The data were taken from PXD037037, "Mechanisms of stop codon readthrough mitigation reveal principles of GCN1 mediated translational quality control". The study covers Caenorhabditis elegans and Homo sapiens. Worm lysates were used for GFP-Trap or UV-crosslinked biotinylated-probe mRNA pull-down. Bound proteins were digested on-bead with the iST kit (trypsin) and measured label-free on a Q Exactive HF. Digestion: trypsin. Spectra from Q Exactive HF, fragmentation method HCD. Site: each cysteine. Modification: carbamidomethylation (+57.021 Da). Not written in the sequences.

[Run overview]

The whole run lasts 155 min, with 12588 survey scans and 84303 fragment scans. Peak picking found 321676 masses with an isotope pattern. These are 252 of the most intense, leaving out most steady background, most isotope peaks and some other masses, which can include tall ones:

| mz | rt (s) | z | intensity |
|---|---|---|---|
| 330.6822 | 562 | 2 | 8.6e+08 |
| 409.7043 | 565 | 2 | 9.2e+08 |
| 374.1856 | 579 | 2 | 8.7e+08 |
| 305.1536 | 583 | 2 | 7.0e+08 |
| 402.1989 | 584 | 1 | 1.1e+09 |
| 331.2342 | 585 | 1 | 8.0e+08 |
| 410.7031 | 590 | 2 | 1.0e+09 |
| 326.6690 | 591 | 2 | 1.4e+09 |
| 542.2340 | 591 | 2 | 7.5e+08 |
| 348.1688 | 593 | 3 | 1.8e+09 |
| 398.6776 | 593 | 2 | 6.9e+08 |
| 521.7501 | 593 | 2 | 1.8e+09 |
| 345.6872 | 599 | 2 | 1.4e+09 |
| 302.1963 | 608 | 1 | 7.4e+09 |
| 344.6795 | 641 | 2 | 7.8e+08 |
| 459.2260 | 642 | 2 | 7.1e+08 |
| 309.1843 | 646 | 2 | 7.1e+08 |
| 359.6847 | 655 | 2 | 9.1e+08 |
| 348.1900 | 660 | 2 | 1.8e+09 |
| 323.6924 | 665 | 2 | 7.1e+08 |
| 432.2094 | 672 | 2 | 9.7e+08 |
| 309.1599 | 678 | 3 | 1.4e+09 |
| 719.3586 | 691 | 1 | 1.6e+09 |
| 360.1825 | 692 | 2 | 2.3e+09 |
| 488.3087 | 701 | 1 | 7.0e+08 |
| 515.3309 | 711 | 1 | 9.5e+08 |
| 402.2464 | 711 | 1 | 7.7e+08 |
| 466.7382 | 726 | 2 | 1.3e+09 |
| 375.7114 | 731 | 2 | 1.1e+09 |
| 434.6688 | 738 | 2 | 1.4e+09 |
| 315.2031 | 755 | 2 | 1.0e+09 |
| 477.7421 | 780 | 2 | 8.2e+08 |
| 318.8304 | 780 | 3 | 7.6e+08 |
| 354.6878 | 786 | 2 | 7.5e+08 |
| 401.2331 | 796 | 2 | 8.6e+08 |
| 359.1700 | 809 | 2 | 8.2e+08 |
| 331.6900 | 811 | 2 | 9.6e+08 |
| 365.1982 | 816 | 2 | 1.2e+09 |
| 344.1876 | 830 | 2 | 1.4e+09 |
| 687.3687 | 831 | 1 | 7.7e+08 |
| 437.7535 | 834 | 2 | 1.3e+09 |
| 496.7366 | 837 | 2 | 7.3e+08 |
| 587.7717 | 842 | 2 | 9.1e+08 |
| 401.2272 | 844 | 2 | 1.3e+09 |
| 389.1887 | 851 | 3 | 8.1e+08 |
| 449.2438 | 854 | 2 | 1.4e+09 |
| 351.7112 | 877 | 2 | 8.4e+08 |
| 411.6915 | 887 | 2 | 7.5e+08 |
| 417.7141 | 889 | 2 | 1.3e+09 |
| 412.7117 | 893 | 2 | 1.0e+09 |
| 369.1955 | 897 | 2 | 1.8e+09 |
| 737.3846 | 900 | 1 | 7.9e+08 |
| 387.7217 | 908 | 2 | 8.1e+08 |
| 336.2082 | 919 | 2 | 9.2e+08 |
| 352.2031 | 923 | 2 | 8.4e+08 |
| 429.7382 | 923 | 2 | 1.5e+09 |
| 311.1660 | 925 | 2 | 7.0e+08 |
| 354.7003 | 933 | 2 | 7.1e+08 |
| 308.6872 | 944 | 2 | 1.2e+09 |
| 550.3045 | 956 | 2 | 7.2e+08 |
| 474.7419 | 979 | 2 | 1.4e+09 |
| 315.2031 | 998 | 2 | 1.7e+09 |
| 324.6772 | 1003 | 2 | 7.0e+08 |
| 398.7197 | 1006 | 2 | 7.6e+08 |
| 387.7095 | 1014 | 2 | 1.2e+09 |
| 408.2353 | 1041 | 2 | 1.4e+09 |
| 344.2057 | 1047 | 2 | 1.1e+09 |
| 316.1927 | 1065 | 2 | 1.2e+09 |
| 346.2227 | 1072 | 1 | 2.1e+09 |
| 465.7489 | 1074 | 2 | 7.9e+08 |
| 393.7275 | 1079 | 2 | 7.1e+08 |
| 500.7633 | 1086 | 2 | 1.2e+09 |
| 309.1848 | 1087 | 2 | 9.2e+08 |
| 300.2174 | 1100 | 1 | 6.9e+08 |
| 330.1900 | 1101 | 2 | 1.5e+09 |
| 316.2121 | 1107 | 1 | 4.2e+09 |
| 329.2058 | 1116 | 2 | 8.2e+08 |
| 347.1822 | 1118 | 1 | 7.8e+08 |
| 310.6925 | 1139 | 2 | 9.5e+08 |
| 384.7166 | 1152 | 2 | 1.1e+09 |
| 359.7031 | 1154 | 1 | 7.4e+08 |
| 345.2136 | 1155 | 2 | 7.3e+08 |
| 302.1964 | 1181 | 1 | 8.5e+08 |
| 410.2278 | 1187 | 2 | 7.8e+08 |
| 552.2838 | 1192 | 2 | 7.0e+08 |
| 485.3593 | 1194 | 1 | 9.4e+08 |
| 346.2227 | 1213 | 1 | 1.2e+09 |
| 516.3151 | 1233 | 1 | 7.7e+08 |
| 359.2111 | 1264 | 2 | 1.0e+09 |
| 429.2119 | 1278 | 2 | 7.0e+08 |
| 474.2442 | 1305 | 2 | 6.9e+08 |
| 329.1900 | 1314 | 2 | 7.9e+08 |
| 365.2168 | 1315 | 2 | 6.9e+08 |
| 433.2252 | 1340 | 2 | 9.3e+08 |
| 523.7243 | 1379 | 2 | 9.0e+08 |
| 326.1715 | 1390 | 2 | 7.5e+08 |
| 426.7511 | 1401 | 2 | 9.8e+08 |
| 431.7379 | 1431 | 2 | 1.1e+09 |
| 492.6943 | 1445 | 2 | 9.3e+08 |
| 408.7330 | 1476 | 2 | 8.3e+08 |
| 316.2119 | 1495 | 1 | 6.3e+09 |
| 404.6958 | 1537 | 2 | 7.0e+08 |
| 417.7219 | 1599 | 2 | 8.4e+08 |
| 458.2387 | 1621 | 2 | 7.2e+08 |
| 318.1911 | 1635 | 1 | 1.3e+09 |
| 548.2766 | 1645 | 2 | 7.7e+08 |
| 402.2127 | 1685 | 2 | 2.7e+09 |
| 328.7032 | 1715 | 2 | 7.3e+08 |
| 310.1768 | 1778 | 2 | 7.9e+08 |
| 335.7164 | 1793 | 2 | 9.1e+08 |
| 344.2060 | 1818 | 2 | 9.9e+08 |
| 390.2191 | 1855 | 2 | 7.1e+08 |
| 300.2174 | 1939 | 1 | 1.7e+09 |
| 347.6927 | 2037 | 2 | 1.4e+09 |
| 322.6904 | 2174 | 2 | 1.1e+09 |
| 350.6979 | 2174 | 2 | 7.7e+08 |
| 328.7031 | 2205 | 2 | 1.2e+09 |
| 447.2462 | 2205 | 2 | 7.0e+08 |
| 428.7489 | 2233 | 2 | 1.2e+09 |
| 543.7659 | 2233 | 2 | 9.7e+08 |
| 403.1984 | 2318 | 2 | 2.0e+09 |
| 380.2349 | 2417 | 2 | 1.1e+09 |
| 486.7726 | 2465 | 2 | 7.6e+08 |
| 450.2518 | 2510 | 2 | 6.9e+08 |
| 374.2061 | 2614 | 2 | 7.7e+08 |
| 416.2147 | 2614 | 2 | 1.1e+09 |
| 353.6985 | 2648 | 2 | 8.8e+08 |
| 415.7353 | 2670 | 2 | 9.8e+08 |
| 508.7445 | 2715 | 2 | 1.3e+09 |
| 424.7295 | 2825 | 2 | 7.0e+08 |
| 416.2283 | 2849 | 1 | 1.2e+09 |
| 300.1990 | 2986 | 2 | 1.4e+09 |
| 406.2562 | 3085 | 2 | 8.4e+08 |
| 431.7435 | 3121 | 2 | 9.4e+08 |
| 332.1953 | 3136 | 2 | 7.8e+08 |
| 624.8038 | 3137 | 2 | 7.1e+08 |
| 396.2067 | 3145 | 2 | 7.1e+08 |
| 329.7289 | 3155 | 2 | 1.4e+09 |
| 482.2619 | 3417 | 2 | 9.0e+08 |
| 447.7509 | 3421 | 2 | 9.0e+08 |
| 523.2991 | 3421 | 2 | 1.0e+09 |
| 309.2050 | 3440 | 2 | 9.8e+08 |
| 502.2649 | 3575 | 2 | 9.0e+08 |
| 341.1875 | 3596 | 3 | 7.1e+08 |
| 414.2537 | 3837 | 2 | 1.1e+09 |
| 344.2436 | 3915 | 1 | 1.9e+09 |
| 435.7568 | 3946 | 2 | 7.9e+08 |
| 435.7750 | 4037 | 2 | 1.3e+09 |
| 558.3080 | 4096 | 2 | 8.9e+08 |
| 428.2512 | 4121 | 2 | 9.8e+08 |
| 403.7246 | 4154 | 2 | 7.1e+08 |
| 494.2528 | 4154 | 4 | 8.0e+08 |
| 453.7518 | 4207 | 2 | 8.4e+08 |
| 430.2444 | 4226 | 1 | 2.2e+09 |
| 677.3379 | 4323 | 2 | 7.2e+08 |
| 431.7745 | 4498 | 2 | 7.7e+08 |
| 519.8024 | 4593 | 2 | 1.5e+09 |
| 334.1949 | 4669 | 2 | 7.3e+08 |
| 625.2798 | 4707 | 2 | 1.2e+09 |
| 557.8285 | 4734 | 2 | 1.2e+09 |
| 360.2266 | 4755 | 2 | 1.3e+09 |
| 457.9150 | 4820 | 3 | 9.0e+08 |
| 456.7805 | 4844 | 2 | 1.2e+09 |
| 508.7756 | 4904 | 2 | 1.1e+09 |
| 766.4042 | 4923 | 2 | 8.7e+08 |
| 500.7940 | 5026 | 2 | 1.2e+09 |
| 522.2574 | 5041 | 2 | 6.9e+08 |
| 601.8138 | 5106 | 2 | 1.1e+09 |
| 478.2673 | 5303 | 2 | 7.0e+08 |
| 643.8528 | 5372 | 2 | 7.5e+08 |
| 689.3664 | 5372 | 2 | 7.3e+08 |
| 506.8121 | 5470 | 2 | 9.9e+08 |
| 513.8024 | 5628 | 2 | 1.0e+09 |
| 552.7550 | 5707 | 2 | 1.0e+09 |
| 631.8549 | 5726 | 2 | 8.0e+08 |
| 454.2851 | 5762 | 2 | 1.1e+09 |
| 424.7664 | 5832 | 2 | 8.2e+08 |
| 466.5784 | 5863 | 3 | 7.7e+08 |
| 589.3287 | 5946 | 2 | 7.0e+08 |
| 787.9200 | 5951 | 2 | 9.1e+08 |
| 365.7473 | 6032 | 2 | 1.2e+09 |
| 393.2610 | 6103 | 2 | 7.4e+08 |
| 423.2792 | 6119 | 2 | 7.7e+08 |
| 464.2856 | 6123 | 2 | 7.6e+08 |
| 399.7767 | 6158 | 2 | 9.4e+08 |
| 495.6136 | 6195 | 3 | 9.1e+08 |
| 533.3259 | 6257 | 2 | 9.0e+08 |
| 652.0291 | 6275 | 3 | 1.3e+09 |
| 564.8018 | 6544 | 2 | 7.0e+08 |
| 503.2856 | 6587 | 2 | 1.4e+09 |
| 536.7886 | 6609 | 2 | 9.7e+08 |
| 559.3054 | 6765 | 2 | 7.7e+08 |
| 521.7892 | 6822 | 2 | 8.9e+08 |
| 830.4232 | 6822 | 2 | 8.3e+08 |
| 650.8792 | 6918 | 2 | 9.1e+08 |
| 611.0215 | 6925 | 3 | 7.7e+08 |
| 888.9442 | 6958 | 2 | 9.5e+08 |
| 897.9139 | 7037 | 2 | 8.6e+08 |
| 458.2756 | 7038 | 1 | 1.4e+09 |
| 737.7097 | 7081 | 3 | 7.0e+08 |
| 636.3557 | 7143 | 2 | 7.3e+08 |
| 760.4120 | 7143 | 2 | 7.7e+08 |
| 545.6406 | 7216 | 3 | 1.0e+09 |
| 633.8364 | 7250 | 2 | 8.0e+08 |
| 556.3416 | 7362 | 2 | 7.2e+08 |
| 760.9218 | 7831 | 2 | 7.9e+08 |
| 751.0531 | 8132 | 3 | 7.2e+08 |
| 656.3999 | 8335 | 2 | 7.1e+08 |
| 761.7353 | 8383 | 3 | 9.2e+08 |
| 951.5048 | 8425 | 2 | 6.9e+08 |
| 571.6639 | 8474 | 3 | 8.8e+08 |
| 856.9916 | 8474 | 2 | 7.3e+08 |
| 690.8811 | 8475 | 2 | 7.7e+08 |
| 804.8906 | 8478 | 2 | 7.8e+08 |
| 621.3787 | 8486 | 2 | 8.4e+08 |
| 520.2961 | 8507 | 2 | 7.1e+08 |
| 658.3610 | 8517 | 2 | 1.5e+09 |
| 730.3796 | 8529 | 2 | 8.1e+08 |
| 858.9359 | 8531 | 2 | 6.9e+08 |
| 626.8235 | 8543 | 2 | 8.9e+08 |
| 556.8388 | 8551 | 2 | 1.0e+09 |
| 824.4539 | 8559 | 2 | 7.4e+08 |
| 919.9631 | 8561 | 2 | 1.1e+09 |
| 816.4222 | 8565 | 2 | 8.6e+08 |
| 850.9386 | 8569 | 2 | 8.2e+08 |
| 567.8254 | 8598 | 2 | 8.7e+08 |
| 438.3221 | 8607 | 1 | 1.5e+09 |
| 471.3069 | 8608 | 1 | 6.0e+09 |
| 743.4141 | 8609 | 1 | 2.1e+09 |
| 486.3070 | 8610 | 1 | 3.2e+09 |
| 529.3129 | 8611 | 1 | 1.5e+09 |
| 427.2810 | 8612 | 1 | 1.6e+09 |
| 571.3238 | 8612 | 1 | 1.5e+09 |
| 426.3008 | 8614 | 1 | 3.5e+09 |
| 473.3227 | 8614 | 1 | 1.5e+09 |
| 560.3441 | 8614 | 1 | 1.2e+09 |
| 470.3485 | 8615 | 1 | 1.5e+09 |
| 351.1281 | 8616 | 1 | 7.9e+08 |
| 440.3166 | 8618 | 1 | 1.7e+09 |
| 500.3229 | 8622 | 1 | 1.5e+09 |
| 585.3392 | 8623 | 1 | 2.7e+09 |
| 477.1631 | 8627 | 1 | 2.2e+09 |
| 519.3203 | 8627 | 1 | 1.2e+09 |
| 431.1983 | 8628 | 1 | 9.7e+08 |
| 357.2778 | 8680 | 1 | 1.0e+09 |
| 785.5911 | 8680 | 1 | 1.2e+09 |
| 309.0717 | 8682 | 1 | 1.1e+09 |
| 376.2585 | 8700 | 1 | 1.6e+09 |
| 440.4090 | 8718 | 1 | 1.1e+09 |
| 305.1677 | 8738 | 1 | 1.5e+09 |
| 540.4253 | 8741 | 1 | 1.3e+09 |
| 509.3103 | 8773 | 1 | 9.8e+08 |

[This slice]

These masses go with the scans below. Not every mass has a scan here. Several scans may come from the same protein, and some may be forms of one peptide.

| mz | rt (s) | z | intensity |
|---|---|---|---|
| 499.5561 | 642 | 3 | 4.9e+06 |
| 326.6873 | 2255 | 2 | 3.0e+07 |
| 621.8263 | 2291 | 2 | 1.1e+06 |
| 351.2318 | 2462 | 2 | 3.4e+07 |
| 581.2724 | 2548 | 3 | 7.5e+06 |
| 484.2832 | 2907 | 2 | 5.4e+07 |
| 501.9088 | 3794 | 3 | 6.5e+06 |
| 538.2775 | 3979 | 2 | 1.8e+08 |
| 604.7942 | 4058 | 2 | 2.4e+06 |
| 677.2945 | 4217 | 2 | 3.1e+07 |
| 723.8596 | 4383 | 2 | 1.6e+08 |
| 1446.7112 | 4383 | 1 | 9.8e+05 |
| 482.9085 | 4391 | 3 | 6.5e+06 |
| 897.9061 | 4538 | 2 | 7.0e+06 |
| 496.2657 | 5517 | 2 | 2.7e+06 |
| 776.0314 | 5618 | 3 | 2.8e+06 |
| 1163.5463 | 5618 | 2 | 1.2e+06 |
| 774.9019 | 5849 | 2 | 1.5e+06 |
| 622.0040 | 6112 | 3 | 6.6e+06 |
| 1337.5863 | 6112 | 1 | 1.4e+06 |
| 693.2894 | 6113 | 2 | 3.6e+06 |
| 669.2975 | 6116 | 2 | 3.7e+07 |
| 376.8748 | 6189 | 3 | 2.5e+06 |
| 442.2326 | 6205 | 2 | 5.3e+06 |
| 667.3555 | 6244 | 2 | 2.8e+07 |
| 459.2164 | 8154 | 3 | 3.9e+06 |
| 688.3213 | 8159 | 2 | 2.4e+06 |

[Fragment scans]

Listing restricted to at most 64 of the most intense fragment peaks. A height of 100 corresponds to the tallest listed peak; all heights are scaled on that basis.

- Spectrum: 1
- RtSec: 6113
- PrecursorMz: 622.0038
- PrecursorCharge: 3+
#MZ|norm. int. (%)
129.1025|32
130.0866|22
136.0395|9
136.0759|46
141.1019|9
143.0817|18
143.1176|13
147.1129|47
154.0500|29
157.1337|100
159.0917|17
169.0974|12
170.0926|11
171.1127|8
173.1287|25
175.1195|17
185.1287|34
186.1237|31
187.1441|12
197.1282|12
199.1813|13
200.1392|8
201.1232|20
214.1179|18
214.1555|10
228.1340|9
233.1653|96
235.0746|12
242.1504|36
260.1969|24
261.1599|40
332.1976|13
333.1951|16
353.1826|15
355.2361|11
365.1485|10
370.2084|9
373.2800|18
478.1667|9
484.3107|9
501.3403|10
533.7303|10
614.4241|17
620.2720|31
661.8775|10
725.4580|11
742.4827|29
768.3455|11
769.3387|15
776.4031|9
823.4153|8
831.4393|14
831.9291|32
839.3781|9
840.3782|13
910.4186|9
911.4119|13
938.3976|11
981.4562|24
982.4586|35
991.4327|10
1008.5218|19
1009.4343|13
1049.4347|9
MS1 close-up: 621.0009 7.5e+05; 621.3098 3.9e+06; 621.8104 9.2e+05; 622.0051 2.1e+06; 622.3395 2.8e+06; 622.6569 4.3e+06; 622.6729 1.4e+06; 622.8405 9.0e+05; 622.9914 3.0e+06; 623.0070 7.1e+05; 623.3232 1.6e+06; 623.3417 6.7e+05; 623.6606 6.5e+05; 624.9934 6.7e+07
Proposed peptides: {"ALQNDHENSIQLQLLK": 0.99}
What each peak is: 129.10 = y1-H2O, 130.09 = y1-NH3, 147.11 = y1, 157.13 = a2, 185.13 = b2, 187.14 = y3 2+, 260.20 = y2, 355.24 = internal-IQL, 370.21 = internal-QLQ, 373.28 = y3, 484.31 = y4-NH3, 501.34 = y4, 614.42 = y5, 661.88 = y11 2+, 725.46 = y6-NH3, 742.48 = y6, 776.40 = y13 2+, 831.44 = y14-H2O 2+, 831.93 = y14-NH3 2+, 991.43 = b9-H2O, 1009.43 = b9

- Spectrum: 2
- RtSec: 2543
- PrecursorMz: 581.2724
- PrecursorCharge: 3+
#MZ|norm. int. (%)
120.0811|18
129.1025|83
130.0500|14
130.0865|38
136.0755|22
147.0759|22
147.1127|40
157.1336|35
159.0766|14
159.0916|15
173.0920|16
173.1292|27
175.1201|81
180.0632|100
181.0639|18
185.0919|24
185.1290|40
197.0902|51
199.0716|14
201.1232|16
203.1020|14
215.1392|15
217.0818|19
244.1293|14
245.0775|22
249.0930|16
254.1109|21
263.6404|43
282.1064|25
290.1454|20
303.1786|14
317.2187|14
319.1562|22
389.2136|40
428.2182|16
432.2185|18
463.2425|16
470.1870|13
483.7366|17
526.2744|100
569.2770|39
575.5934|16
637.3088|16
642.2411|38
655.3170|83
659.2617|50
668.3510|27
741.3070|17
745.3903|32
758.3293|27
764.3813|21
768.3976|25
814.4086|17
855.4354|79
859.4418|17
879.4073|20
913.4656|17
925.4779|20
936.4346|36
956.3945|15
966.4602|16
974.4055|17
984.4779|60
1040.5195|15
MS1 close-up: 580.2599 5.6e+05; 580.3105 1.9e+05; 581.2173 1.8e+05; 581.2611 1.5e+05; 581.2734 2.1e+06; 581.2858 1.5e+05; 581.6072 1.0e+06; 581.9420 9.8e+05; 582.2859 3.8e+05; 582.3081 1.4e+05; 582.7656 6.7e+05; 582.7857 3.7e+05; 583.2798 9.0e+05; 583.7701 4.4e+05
Proposed peptides: {"KDEDGNVESIEHVDR": 0.99}
What each peak is: 173.13 = internal-SI-CO, 175.12 = y1, 199.07 = internal-ES-H2O, 201.12 = internal-SI, 217.08 = internal-ES, 244.13 = b2, 245.08 = internal-DE, 263.64 = y4 2+, 290.15 = y2, 319.16 = y5-H2O 2+, 389.21 = y3, 428.22 = y7 2+, 470.19 = b4-H2O, 483.74 = y8-H2O 2+, 526.27 = y4, 575.59 = prec-NH3 3+, 637.31 = y5-H2O, 642.24 = b6-NH3, 655.32 = y5, 659.26 = b6, 741.31 = b7-NH3, 758.33 = b7, 768.40 = y6, 855.44 = y7, 956.39 = b9-H2O, 966.46 = y8-H2O, 974.41 = b9, 984.48 = y8

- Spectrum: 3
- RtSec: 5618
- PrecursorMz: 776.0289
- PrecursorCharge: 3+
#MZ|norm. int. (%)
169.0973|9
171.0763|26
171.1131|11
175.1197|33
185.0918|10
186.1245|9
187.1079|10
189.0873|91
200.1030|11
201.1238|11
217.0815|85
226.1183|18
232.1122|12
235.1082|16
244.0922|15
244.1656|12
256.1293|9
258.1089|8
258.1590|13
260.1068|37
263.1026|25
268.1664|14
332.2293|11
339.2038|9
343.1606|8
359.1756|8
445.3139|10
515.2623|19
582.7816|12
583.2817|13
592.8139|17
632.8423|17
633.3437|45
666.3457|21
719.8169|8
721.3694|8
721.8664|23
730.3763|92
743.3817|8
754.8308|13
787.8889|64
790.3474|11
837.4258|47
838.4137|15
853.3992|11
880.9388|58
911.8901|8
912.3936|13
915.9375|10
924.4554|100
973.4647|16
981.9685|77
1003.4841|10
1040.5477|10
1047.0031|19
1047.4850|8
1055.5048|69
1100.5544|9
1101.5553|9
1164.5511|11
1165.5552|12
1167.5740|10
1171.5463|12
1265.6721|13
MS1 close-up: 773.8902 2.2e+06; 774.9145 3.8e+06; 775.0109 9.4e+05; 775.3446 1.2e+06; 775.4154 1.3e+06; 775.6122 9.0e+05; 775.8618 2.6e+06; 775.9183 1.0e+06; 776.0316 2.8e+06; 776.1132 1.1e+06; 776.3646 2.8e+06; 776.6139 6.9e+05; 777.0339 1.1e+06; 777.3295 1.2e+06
Proposed peptides: {"SEFDSSVDQFGIQTNRPNER": 0.99}
What each peak is: 169.10 = internal-SV-H2O, 171.11 = internal-GI, 175.12 = y1, 187.11 = internal-SV, 189.09 = a2, 217.08 = b2, 235.11 = internal-FD-CO, 244.09 = internal-DQ, 263.10 = internal-FD, 343.16 = internal-VDQ, 515.26 = y4, 592.81 = y10 2+, 666.35 = y11 2+, 721.37 = y12-H2O 2+, 721.87 = y12-NH3 2+, 730.38 = y12 2+, 787.89 = y13 2+, 837.43 = y14 2+, 880.94 = y15 2+, 915.94 = y16-NH3 2+, 924.46 = y16 2+, 973.46 = y17-NH3 2+, 981.97 = y17 2+, 1055.50 = y18 2+

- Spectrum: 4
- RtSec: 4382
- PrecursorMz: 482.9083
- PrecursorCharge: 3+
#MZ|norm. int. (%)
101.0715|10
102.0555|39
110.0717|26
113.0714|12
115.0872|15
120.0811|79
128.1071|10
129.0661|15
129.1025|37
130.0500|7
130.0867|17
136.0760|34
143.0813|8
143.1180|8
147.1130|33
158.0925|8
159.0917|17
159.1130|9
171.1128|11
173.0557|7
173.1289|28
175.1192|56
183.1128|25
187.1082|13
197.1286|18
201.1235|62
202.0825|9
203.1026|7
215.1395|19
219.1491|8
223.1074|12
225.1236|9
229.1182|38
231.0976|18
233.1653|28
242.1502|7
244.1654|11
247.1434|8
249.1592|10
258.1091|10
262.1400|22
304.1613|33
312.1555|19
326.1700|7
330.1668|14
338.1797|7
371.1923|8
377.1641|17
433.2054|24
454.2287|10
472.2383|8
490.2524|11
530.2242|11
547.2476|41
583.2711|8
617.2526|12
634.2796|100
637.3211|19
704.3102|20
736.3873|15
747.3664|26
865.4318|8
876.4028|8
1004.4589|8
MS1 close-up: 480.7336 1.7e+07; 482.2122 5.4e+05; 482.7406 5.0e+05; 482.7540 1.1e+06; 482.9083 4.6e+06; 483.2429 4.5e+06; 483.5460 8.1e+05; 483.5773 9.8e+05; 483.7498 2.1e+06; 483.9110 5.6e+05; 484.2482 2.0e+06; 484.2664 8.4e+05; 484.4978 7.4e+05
Proposed peptides: {"VTELGAELSNEER": 0.99}
What each peak is: 102.06 = immonium E, 158.09 = y1-NH3, 173.13 = a2, 175.12 = y1, 183.11 = b2-H2O, 201.12 = b2, 242.15 = internal-LGA, 258.11 = internal-GAE, 304.16 = y2, 312.16 = b3-H2O, 330.17 = b3, 371.19 = internal-ELGA, 433.21 = y3, 530.22 = y4-NH3, 547.25 = y4, 617.25 = y5-NH3, 634.28 = y5, 747.37 = y6, 876.40 = y7, 1004.46 = y9
Likely also present: VEVFIDDK, charge 2, m/z 482.75; its peaks: 147.11 = y1, 229.12 = b2, 262.14 = y2, 377.16 = y3, 490.25 = y4, 637.32 = y5, 736.39 = y6, 865.43 = y7

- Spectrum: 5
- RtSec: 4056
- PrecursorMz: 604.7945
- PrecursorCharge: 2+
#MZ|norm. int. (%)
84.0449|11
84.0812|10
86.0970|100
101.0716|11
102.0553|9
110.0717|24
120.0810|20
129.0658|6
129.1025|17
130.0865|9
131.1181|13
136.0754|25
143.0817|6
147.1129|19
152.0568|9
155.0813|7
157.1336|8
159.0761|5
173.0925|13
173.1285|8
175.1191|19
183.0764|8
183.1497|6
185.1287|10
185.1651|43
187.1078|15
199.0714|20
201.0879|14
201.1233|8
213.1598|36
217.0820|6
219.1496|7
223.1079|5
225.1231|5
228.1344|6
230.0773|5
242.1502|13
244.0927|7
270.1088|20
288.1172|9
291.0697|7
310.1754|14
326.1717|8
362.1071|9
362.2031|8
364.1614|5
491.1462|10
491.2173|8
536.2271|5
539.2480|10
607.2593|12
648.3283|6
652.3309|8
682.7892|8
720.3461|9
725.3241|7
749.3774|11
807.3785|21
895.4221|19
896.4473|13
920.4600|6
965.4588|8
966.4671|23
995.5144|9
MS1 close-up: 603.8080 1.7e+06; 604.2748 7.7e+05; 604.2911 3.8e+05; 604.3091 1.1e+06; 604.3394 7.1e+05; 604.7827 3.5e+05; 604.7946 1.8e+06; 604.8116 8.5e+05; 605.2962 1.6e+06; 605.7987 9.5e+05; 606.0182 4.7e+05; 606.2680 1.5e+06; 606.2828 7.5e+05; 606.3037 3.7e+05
Proposed peptides: {"EALNELNDYK": 0.95}
What each peak is: 84.04 = immonium E-H2O, 84.08 = immonium K-NH3, 86.10 = immonium L/I, 102.06 = a1, 129.10 = y1-H2O, 130.09 = y1-NH3, 136.08 = immonium Y, 147.11 = y1, 173.09 = a2, 183.08 = b2-H2O, 201.09 = b2, 310.18 = y2, 539.25 = y4, 652.33 = y5, 895.42 = y7
Likely also present: DTALSLACSGGR, charge 2, m/z 604.29; its peaks: 175.12 = y1, 217.08 = b2, 288.12 = b3, 536.23 = y5, 607.26 = y6, 720.35 = y7, 807.38 = y8, 920.46 = y9

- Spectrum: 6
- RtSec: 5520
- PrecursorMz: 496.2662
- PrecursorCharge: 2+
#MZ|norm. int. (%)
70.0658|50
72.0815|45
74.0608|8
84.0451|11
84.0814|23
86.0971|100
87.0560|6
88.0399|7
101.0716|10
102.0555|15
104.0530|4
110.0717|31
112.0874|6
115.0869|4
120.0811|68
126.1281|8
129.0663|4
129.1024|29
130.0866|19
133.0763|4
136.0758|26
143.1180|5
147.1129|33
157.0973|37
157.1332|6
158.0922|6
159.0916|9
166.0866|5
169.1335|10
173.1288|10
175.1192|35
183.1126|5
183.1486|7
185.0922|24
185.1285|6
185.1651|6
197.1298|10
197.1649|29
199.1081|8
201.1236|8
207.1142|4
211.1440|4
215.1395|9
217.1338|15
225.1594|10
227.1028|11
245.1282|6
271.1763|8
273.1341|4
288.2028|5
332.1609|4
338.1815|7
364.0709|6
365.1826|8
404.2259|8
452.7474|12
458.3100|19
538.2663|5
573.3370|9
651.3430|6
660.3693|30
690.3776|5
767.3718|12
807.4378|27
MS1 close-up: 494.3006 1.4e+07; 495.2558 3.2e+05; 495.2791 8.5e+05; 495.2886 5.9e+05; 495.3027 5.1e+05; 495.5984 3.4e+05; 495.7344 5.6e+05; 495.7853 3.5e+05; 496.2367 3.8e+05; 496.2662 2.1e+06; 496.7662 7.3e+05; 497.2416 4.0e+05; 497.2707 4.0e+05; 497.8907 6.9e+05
Proposed peptides: {"SPFSDGILR": 0.99}
What each peak is: 70.07 = immonium P, 86.10 = immonium L/I, 88.04 = immonium D, 112.09 = immonium R-NH3, 120.08 = immonium F, 157.10 = a2, 158.09 = y1-NH3, 175.12 = y1, 185.09 = b2, 217.13 = internal-PF-CO, 245.13 = internal-PF, 271.18 = y2-NH3, 288.20 = y2, 332.16 = b3, 404.23 = y7 2+, 452.75 = y8 2+, 458.31 = y4, 573.34 = y5, 660.37 = y6, 807.44 = y7

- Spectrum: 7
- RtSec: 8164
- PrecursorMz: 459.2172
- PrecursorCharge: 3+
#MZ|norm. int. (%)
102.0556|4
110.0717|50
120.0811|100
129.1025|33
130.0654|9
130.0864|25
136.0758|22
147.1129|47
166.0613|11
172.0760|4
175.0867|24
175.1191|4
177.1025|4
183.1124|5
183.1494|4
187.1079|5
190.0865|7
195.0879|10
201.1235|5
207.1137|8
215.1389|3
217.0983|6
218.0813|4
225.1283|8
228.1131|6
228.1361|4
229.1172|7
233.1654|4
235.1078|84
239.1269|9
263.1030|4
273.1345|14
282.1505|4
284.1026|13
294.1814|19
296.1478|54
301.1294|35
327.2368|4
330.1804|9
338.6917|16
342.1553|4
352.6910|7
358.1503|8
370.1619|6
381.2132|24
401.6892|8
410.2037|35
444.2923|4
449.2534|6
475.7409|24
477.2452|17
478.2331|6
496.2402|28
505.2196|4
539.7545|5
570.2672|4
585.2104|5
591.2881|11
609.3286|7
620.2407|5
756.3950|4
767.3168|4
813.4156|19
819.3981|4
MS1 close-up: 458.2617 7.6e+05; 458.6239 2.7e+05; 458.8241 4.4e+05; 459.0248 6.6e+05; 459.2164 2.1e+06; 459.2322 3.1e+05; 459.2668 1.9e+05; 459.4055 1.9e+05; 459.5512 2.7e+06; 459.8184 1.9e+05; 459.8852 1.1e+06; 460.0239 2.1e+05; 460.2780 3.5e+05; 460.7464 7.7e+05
Proposed peptides: {"DFYHGFIDSFK": 0.99}
What each peak is: 110.07 = immonium H, 120.08 = immonium F, 129.10 = y1-H2O, 130.09 = y1-NH3, 136.08 = immonium Y, 147.11 = y1, 195.09 = internal-HG, 201.12 = internal-ID-CO, 229.12 = internal-ID, 235.11 = a2, 263.10 = b2, 273.13 = internal-YH-CO, 294.18 = y2, 301.13 = internal-YH, 342.16 = internal-HGF, 358.15 = internal-YHG, 381.21 = y3, 475.74 = y8 2+, 478.23 = y4-H2O, 496.24 = y4, 505.22 = internal-FYHG, 609.33 = y5, 620.24 = b5, 756.40 = y6, 767.32 = b6, 813.42 = y7

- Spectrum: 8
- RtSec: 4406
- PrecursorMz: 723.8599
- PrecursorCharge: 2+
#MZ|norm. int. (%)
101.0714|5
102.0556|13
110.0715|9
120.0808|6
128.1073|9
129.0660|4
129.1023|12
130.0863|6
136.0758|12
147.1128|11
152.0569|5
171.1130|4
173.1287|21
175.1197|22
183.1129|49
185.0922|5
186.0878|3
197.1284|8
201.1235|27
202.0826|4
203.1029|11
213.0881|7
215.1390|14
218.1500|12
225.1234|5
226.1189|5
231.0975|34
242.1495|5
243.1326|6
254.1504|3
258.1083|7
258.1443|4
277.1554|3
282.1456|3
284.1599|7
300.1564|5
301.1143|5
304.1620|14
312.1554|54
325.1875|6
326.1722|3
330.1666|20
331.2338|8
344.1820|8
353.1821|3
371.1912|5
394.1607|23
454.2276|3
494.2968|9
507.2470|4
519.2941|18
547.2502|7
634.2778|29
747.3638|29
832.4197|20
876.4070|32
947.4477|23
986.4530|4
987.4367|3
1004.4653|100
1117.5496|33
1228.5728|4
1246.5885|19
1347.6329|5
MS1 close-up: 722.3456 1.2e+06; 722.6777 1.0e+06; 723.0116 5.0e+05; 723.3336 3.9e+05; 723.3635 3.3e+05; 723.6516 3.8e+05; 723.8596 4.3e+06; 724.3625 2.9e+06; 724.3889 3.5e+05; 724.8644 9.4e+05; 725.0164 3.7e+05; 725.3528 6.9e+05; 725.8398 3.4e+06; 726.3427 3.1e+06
Same neutral mass as scan 4, in a different charge state and at about the same time. The peaks in common include scan 4's b3, y1, y2, y4, y5, y6, y7 and y9.
Proposed peptides: {"VTELGAELSNEER": 0.99}
What each peak is: 101.07 = internal-GA-CO, 102.06 = immonium E, 129.07 = internal-GA, 171.11 = internal-LG, 173.13 = a2, 175.12 = y1, 183.11 = b2-H2O, 201.12 = b2, 202.08 = internal-SN, 203.10 = internal-TE-CO, 213.09 = internal-TE-H2O, 215.14 = internal-EL-CO, 225.12 = internal-EL-H2O, 231.10 = internal-TE, 242.15 = internal-LGA, 243.13 = internal-EL, 258.11 = internal-GAE, 282.15 = internal-ELG-H2O, 300.16 = internal-ELG, 304.16 = y2, 312.16 = b3-H2O, 326.17 = internal-TEL-H2O, 330.17 = b3, 344.18 = internal-TEL, 371.19 = internal-ELGA, 547.25 = y4, 634.28 = y5, 747.36 = y6, 876.41 = y7, 947.45 = y8, 986.45 = y9-H2O, 987.44 = y9-NH3, 1004.47 = y9, 1117.55 = y10, 1228.57 = y11-H2O, 1246.59 = y11, 1347.63 = y12

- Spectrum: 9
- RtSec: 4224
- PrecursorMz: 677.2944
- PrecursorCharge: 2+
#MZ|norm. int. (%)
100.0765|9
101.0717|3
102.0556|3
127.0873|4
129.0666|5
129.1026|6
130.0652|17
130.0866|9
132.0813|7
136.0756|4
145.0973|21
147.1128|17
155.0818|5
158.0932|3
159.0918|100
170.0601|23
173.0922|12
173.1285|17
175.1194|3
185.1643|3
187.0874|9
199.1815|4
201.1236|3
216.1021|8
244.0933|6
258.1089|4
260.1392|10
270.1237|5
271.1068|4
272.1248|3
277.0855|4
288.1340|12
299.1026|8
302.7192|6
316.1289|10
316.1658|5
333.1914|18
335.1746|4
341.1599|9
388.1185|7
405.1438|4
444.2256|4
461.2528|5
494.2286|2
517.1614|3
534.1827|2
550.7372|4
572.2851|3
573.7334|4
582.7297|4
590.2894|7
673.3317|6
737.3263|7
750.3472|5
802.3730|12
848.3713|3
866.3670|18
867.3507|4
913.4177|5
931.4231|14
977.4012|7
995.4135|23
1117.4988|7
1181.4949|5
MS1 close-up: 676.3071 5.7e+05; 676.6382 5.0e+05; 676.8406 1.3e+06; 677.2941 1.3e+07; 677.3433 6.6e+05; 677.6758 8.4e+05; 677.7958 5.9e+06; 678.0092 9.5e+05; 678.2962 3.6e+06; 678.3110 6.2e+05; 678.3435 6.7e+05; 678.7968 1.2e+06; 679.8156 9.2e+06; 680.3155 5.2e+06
Proposed peptides: {"ATWEEM(ox)EQWK": 0.99}
What each peak is: 101.07 = immonium Q, 102.06 = immonium E, 129.10 = y1-H2O, 130.09 = y1-NH3, 145.10 = a2, 147.11 = y1, 155.08 = b2-H2O, 159.09 = immonium W, 173.09 = b2, 258.11 = internal-EQ, 260.14 = internal-TW-CO, 270.12 = internal-TW-H2O, 277.09 = internal-EM(ox), 288.13 = internal-TW, 316.13 = internal-WE, 316.17 = y2-NH3, 333.19 = y2, 341.16 = b3-H2O, 405.14 = internal-M(ox)EQ, 444.23 = y3-NH3, 461.25 = y3, 534.18 = internal-EM(ox)EQ, 572.29 = y4-H2O, 582.73 = y8-NH3 2+, 590.29 = y4, 673.33 = y5-CH4SO, 737.33 = y5, 802.37 = y6-CH4SO, 866.37 = y6, 977.40 = y7-H2O, 995.41 = y7, 1117.50 = y8-CH4SO, 1181.49 = y8

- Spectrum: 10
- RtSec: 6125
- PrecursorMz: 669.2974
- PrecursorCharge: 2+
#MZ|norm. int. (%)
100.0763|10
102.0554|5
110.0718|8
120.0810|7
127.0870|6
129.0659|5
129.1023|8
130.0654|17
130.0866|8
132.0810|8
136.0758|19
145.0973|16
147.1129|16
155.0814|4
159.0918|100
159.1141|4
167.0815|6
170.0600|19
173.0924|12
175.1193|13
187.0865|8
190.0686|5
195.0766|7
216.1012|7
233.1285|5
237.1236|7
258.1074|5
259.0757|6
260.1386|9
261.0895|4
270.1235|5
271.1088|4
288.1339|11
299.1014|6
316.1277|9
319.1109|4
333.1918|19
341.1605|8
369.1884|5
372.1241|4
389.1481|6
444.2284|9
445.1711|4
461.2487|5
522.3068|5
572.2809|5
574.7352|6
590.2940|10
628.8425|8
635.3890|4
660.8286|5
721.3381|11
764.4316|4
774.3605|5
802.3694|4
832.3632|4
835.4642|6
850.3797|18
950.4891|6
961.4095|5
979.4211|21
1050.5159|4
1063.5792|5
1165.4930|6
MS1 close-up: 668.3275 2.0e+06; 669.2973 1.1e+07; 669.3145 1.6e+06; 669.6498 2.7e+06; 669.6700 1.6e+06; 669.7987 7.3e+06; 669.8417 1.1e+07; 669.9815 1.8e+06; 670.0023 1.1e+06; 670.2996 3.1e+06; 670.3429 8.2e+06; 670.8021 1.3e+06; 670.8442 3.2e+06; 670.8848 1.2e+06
Relative to scan 9, this peptide measures about 15.99 Da lighter. Recurring here: scan 9's b2, y1, y2, y3 and y4. Shifted by that mass: that scan's y5 to 721.34, y6 to 850.38, y7 to 979.42, y8 to 1165.49.
Proposed peptides: {"ATWEEMEQWK": 0.99}
What each peak is: 102.06 = immonium E, 129.10 = y1-H2O, 130.09 = y1-NH3, 145.10 = a2, 147.11 = y1, 155.08 = b2-H2O, 159.09 = immonium W, 173.09 = b2, 258.11 = internal-EQ, 260.14 = internal-TW-CO, 261.09 = internal-EM, 270.12 = internal-TW-H2O, 288.13 = internal-TW, 316.13 = internal-WE, 333.19 = y2, 341.16 = b3-H2O, 389.15 = internal-MEQ, 444.23 = y3-NH3, 445.17 = internal-WEE, 461.25 = y3, 572.28 = y4-H2O, 574.74 = y8-NH3 2+, 590.29 = y4, 721.34 = y5, 832.36 = y6-H2O, 850.38 = y6, 961.41 = y7-H2O, 979.42 = y7, 1165.49 = y8
Likely also present: QM(ox)LDAEIAIYR, charge 2, m/z 669.84; its peaks: 175.12 = y1, 522.31 = y4, 635.39 = y5, 764.43 = y6, 835.46 = y7, 950.49 = y8, 1063.58 = y9

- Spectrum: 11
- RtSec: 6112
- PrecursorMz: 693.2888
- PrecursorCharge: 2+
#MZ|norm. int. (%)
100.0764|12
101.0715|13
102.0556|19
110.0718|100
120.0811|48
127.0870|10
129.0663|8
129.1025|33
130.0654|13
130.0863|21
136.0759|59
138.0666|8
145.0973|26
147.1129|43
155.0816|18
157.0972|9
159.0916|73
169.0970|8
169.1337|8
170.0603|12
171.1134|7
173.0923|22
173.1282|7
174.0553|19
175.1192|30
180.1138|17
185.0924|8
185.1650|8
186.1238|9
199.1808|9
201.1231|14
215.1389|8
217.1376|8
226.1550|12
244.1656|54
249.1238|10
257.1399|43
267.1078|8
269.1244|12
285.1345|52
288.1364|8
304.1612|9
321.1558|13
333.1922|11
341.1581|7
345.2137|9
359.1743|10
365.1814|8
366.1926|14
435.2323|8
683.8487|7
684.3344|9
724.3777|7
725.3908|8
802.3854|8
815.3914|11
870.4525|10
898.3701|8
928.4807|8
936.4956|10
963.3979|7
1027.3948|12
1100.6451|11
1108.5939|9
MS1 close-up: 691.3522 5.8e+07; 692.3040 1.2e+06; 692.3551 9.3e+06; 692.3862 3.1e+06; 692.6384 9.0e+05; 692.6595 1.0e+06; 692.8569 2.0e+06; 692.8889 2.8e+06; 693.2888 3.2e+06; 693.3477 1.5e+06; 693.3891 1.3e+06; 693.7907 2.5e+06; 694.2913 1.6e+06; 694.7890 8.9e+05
Against scan 9, this peptide measures about 31.99 Da heavier. The peaks in common include that scan's b2 and y1. Moved by the same mass: that scan's y2 to 365.18, y6 to 898.37, y7 to 1027.39.
Proposed peptides: {"ATWEEM(ox)EQW(diox)K": 0.85}
What each peak is: 101.07 = immonium Q, 102.06 = immonium E, 129.10 = y1-H2O, 130.09 = y1-NH3, 145.10 = a2, 147.11 = y1, 155.08 = b2-H2O, 159.09 = immonium W, 173.09 = b2, 341.16 = b3-H2O, 359.17 = b3, 365.18 = y2, 898.37 = y6, 1027.39 = y7

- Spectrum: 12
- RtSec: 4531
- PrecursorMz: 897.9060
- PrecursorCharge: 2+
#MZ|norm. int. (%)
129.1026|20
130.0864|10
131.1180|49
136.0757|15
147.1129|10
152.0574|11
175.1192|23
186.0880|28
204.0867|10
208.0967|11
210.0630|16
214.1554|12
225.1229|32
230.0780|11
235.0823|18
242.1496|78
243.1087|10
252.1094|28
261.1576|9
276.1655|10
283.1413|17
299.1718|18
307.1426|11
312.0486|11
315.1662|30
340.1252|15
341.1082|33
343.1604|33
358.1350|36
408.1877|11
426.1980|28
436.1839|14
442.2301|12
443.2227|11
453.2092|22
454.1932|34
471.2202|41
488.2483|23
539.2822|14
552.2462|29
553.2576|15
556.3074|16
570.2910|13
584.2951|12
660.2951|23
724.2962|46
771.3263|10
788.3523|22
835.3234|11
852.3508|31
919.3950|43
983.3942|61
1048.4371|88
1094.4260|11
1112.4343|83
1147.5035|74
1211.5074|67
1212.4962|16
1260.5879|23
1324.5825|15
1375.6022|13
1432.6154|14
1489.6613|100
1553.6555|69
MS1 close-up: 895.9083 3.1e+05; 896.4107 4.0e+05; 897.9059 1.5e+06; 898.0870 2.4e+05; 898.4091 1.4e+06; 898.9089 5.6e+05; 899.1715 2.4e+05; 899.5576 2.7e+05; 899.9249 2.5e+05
Proposed peptides: {"IQGGDIVEMQGDEM(ox)TR": 0.99}
What each peak is: 175.12 = y1, 186.09 = internal-QG, 214.16 = a2, 225.12 = b2-NH3, 230.08 = internal-GGD, 242.15 = b2, 243.11 = internal-QGG, 276.17 = y2, 299.17 = b3, 343.16 = internal-GGDI, 358.14 = internal-QGGD, 443.22 = a5, 453.21 = b5-H2O, 454.19 = b5-NH3, 471.22 = b5, 488.25 = y4-CH4SO, 552.25 = y4, 660.30 = y6-CH4SO, 724.30 = y6, 788.35 = y7-CH4SO, 835.32 = y7-NH3, 852.35 = y7, 919.40 = y8-CH4SO, 983.39 = y8, 1048.44 = y9-CH4SO, 1094.43 = y9-H2O, 1112.43 = y9, 1147.50 = y10-CH4SO, 1211.51 = y10, 1260.59 = y11-CH4SO, 1324.58 = y11, 1489.66 = y14-CH4SO, 1553.66 = y14

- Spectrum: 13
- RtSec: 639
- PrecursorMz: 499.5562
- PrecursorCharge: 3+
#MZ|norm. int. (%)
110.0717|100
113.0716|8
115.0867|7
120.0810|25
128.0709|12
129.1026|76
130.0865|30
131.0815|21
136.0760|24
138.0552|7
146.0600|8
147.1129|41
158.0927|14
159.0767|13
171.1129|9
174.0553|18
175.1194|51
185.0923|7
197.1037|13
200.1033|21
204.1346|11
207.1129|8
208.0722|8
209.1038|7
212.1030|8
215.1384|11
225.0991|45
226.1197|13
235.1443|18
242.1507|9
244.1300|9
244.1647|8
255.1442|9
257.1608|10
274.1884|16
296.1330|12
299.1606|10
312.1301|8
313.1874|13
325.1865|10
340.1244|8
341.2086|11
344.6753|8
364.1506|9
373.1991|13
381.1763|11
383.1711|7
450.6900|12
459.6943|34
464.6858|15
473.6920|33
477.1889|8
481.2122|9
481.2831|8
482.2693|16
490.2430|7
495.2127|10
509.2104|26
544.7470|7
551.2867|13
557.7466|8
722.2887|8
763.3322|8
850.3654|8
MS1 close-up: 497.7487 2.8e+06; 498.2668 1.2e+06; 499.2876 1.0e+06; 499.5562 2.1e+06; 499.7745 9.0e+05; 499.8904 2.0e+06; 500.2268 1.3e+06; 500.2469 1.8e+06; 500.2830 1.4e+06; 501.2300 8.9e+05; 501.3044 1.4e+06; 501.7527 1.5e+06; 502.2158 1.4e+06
Proposed peptides: no confident match

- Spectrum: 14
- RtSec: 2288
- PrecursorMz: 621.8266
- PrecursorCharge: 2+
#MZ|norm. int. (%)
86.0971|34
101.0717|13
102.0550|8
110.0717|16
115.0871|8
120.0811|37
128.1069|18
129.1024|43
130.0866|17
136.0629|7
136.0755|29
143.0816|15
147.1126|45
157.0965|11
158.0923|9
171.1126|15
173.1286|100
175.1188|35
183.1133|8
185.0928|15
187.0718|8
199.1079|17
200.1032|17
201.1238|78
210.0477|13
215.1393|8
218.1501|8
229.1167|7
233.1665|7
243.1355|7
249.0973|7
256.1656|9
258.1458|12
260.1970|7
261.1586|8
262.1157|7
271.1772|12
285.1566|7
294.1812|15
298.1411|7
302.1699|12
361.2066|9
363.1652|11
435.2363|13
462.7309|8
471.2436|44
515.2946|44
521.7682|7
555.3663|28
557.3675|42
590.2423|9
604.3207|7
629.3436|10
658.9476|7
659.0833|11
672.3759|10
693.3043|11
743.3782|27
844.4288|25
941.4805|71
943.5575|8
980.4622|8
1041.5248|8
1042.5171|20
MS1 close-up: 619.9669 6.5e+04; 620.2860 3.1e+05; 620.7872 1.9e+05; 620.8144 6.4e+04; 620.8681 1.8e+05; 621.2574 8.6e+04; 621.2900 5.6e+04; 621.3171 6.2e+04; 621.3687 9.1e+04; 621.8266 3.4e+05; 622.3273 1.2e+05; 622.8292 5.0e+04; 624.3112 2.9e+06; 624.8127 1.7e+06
Proposed peptides: {"SITPTNNPTAAR": 0.99}
What each peak is: 86.10 = immonium L/I, 115.09 = internal-AA-CO, 143.08 = internal-AA, 158.09 = y1-NH3, 171.11 = internal-TP-CO, 173.13 = a2, 175.12 = y1, 183.11 = b2-H2O, 199.11 = internal-TP, 201.12 = b2, 215.14 = internal-IT, 302.17 = b3, 462.73 = y9-NH3 2+, 471.24 = y9 2+, 515.29 = y5, 521.77 = y10 2+, 629.34 = y6, 743.38 = y7, 844.43 = y8, 941.48 = y9, 980.46 = b10-NH3

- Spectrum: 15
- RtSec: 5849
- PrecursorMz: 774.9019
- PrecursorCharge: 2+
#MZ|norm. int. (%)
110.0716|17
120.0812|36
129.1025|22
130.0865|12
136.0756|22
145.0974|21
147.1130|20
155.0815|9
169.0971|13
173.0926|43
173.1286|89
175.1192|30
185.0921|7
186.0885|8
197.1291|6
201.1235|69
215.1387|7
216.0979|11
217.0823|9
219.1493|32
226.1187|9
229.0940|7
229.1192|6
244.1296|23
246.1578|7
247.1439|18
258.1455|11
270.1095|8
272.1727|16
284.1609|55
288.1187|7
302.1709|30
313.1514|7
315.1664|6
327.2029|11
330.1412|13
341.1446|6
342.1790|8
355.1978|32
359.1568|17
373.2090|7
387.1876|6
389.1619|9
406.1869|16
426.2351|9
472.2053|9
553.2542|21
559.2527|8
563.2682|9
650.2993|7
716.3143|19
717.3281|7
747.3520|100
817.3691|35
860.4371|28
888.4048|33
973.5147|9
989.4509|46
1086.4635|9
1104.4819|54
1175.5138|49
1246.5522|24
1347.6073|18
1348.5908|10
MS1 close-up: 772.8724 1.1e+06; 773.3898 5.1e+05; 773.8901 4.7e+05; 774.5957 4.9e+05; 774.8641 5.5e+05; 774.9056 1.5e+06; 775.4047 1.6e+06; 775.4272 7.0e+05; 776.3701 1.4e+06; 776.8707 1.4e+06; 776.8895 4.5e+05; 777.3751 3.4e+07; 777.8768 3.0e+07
Proposed peptides: {"VFTNNLLPSSAEEK": 0.99}
What each peak is: 120.08 = immonium F, 129.10 = y1-H2O, 130.09 = y1-NH3, 147.11 = y1, 219.15 = a2, 247.14 = b2, 258.15 = y2-H2O, 270.11 = internal-SAE-H2O, 288.12 = internal-SAE, 330.14 = internal-TNN, 342.18 = internal-NNL, 387.19 = y3-H2O, 472.21 = internal-PSSAE, 559.25 = b5-NH3, 563.27 = y5, 650.30 = y6, 747.35 = y7, 860.44 = y8, 973.51 = y9

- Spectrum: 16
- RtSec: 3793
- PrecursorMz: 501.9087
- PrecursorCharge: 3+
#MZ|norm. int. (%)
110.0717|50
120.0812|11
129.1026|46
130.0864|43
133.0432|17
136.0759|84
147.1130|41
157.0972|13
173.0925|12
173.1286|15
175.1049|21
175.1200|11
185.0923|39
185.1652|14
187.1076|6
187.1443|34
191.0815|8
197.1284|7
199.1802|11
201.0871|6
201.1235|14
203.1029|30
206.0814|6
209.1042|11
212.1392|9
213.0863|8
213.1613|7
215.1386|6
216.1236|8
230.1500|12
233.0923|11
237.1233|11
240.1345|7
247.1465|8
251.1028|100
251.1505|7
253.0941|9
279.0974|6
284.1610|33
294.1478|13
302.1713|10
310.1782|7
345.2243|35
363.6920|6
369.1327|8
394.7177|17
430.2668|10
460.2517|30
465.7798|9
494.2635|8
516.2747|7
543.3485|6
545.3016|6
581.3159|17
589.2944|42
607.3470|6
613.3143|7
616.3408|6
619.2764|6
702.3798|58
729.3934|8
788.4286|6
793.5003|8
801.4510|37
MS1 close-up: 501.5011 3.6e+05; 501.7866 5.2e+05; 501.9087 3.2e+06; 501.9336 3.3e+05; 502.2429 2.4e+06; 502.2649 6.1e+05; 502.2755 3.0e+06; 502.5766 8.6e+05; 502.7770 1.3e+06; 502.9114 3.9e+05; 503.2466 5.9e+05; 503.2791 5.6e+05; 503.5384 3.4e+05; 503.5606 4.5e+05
Proposed peptides: {"DYCAHHLISLM(ox)K": 0.90}
What each peak is: 110.07 = immonium H, 129.10 = y1-H2O, 130.09 = y1-NH3, 133.04 = immonium C(cam), 136.08 = immonium Y, 147.11 = y1, 230.15 = y2-CH4SO, 251.10 = a2, 279.10 = b2, 294.15 = y2, 369.13 = internal-CAH, 430.27 = y4-CH4SO, 494.26 = y4, 543.35 = y5-CH4SO, 581.32 = y10-CH4SO 2+, 607.35 = y5, 613.31 = y10 2+

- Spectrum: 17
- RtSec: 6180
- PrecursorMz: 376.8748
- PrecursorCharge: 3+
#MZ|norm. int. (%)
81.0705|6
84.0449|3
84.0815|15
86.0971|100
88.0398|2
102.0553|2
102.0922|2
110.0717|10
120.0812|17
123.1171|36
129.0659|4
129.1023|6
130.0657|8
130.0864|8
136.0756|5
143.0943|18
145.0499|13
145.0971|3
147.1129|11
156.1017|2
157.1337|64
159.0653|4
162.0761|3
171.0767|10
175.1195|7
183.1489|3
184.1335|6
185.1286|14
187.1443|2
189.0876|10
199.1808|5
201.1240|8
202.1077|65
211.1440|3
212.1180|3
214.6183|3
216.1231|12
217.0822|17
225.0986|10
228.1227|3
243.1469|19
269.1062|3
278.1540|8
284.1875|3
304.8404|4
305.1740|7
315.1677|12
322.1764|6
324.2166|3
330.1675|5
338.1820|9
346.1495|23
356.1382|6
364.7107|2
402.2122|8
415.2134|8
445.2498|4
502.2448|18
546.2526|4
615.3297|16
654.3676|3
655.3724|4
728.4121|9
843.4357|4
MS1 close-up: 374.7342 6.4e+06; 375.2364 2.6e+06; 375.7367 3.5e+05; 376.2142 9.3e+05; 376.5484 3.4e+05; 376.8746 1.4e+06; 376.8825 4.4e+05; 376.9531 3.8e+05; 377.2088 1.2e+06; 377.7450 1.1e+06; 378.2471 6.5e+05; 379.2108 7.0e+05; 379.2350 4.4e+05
Proposed peptides: {"AITDIISHMK": 0.99}
What each peak is: 84.08 = immonium K-NH3, 86.10 = immonium L/I, 88.04 = immonium D, 110.07 = immonium H, 129.10 = y1-H2O, 130.09 = y1-NH3, 147.11 = y1, 157.13 = a2, 185.13 = b2, 278.15 = y2, 330.17 = internal-ITD, 338.18 = internal-ISH, 356.14 = internal-SHM, 364.71 = y6 2+, 415.21 = y3, 502.24 = y4, 615.33 = y5, 728.41 = y6, 843.44 = y7

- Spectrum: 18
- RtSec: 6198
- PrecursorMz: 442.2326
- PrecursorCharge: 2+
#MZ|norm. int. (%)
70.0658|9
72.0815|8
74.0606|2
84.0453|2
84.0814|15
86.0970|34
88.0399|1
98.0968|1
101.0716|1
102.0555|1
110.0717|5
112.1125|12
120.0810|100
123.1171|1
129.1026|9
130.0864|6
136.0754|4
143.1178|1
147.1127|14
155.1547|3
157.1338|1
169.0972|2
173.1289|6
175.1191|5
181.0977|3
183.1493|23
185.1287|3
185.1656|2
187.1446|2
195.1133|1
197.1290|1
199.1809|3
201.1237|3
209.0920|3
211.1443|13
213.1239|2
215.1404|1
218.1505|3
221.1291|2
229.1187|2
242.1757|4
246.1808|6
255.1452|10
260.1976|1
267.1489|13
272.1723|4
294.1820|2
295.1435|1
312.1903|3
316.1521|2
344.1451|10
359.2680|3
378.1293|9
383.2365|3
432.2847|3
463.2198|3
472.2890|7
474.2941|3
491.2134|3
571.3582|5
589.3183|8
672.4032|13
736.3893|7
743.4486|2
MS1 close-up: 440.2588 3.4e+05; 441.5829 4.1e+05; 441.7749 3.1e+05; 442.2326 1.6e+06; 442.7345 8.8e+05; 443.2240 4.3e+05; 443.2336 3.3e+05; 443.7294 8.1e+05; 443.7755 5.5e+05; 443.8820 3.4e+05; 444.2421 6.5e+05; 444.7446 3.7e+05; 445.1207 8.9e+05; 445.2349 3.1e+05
Proposed peptides: {"FFDDLVK": 0.99}
What each peak is: 72.08 = immonium V, 84.08 = immonium K-NH3, 86.10 = immonium L/I, 88.04 = immonium D, 120.08 = immonium F, 129.10 = y1-H2O, 130.09 = y1-NH3, 147.11 = y1, 201.12 = internal-DL-CO, 229.12 = internal-DL, 246.18 = y2, 267.15 = a2, 295.14 = b2, 344.15 = internal-DDL, 359.27 = y3, 378.13 = internal-FDD, 474.29 = y4, 491.21 = internal-FDDL, 589.32 = y5, 736.39 = y6

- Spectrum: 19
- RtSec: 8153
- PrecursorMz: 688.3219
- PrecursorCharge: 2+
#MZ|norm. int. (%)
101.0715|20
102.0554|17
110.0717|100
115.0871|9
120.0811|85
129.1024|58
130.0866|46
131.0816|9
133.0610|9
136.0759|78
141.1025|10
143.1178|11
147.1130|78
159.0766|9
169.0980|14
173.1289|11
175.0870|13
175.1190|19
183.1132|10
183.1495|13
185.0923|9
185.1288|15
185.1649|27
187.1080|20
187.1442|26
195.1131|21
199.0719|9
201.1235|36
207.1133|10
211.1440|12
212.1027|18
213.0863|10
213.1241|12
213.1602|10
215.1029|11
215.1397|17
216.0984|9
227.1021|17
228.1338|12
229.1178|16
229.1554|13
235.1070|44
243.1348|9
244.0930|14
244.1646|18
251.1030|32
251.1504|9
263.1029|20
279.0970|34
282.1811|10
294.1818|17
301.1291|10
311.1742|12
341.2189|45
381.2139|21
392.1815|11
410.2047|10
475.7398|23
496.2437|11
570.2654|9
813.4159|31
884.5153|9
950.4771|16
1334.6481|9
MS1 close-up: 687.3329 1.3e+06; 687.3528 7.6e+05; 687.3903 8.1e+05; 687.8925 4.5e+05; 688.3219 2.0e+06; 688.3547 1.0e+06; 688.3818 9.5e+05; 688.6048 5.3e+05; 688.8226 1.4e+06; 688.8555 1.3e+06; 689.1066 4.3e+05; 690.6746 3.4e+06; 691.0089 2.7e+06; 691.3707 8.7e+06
The same neutral mass as scan 7, at another charge and at about the same time. Shared peaks include scan 7's b2, y1, y2, y3, y4, y7 and y8 2+.
Proposed peptides: {"DFYHGFIDSFK": 0.99}
What each peak is: 110.07 = immonium H, 120.08 = immonium F, 129.10 = y1-H2O, 130.09 = y1-NH3, 136.08 = immonium Y, 147.11 = y1, 201.12 = internal-ID-CO, 229.12 = internal-ID, 235.11 = a2, 263.10 = b2, 294.18 = y2, 301.13 = internal-YH, 381.21 = y3, 475.74 = y8 2+, 496.24 = y4, 813.42 = y7, 950.48 = y8

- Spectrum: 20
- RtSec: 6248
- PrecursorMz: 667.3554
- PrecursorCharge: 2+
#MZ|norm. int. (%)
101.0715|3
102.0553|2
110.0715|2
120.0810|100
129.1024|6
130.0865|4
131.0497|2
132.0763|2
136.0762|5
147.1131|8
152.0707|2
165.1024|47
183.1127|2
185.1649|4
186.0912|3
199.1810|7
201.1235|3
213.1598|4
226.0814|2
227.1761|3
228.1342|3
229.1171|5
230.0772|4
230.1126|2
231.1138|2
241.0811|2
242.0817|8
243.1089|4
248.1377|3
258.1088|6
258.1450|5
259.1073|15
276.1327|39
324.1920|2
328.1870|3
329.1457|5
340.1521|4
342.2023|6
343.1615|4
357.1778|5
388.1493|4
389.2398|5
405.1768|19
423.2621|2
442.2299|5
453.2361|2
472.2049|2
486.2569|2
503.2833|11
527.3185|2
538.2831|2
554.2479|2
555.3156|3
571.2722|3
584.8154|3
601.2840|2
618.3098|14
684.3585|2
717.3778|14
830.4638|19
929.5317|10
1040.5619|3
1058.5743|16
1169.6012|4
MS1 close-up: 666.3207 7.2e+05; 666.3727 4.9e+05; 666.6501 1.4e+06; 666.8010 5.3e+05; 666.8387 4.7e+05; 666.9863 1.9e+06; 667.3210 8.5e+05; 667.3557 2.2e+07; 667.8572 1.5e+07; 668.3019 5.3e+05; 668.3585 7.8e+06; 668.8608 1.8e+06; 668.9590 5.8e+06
Proposed peptides: {"FQEVLVDNLEK": 0.99}
What each peak is: 101.07 = immonium Q, 102.06 = immonium E, 120.08 = immonium F, 129.10 = y1-H2O, 130.09 = y1-NH3, 147.11 = y1, 185.16 = internal-VL-CO, 201.12 = internal-EV-CO, 213.16 = internal-VL, 228.13 = internal-NL, 229.12 = internal-EV, 230.08 = internal-DN, 230.11 = internal-QE-CO, 248.14 = a2, 258.11 = internal-QE, 258.15 = y2-H2O, 259.11 = b2-NH3, 276.13 = b2, 324.19 = internal-EVL-H2O, 328.19 = internal-LVD, 329.15 = internal-VDN, 342.20 = internal-EVL, 343.16 = internal-DNL, 357.18 = internal-QEV, 388.15 = b3-NH3, 389.24 = y3, 405.18 = b3, 442.23 = internal-LVDN, 472.20 = internal-DNLE, 486.26 = y4-NH3, 503.28 = y4, 584.82 = y10-H2O 2+, 601.28 = y5-NH3, 618.31 = y5, 717.38 = y6, 830.46 = y7, 929.53 = y8, 1058.57 = y9

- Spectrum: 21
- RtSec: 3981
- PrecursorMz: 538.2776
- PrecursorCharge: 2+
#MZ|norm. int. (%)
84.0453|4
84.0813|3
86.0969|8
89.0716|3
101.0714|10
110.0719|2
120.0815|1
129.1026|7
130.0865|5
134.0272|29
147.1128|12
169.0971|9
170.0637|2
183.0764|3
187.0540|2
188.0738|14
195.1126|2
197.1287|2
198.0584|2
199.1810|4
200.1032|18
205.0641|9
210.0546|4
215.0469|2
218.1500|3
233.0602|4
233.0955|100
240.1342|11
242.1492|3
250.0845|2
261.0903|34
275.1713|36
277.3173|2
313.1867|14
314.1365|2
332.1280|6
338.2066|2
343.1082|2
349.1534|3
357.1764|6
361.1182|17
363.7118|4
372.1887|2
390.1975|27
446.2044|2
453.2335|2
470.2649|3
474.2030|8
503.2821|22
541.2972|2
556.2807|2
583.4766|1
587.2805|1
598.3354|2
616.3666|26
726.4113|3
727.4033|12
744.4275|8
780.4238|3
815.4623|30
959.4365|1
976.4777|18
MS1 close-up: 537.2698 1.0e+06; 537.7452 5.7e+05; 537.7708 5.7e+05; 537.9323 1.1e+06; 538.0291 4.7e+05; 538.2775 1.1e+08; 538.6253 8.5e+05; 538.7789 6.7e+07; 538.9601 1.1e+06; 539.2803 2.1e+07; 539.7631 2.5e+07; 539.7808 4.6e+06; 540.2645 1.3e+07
Proposed peptides: {"(ac)-M(ox)AAIQDGLAK": 0.45, "(ac)-M(ox)AAQIDGLAK": 0.15}
What each peak is (best match): 84.05 = immonium Q-NH3, 84.08 = immonium K-NH3, 86.10 = immonium L/I, 101.07 = immonium Q, 129.10 = y1-H2O, 130.09 = y1-NH3, 147.11 = y1, 218.15 = y2, 233.10 = a2, 242.15 = internal-IQ, 261.09 = b2, 313.19 = internal-AIQ, 332.13 = b3, 357.18 = internal-IQD, 363.71 = y7-H2O 2+, 503.28 = y5, 726.41 = y7-H2O, 727.40 = y7-NH3, 744.43 = y7, 815.46 = y8

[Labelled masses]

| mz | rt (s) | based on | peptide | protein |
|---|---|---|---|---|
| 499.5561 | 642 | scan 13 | unknown | - |
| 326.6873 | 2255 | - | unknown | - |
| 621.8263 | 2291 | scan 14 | SITPTNNPTAAR | epg-4 |
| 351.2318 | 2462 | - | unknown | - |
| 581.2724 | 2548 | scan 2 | KDEDGNVESIEHVDR | C01B10.3 |
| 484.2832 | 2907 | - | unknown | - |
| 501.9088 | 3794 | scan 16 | DYCAHHLISLM(ox)K | ndub-7 |
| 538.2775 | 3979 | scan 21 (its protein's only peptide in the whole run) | (ac)-M(ox)AAIQDGLAK (only a guess) | SCG3, if the peptide is right (rests on one peptide) |
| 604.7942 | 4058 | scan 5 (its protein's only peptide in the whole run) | EALNELNDYK | msh-6 (rests on one peptide) |
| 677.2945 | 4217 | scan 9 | ATWEEM(ox)EQWK | ndub-7 |
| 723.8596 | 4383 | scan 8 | VTELGAELSNEER | ftt-2 |
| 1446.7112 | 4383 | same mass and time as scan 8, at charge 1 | VTELGAELSNEER | ftt-2 |
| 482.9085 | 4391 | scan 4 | VTELGAELSNEER | ftt-2 |
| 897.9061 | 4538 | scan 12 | IQGGDIVEMQGDEM(ox)TR | idh-1 |
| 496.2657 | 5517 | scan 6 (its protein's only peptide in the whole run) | SPFSDGILR | ints-5 (rests on one peptide) |
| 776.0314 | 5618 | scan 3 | SEFDSSVDQFGIQTNRPNER | pals-37 |
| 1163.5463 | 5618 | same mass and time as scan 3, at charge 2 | SEFDSSVDQFGIQTNRPNER | pals-37 |
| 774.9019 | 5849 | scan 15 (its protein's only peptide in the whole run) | VFTNNLLPSSAEEK | clr-1 (rests on one peptide) |
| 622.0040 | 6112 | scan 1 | ALQNDHENSIQLQLLK | pals-37 |
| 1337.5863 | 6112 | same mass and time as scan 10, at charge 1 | ATWEEMEQWK | ndub-7 |
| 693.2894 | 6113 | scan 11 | ATWEEM(ox)EQW(diox)K | ndub-7 |
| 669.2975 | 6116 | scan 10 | ATWEEMEQWK | ndub-7 |
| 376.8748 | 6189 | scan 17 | AITDIISHMK | mma-1 |
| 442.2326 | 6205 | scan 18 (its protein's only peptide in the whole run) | FFDDLVK | START domain-containing protein (Q9TYZ4) (rests on one peptide) |
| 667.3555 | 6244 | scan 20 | FQEVLVDNLEK | car-1 |
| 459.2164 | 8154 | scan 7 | DFYHGFIDSFK | epg-4 |
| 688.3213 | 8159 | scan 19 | DFYHGFIDSFK | epg-4 |

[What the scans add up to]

- Scans 1 and 3: 2 peptides of Protein containing ALS2cr12 (ALS2CR12) signature (pals-37, B6EU63). These scans cover residues 125-144 and 430-445 of its 734 residues.
- Scans 7, 14 and 19: 2 peptides of Ectopic P granules protein 4 (epg-4, Q20123). These scans cover residues 10-20 and 299-310 of its 315 residues.
- Scans 9, 10, 11 and 16: 2 peptides of NADH dehydrogenase [ubiquinone] 1 beta subcomplex subunit 7 (ndub-7, P90789). These scans cover residues 44-53 and 60-71 of its 123 residues.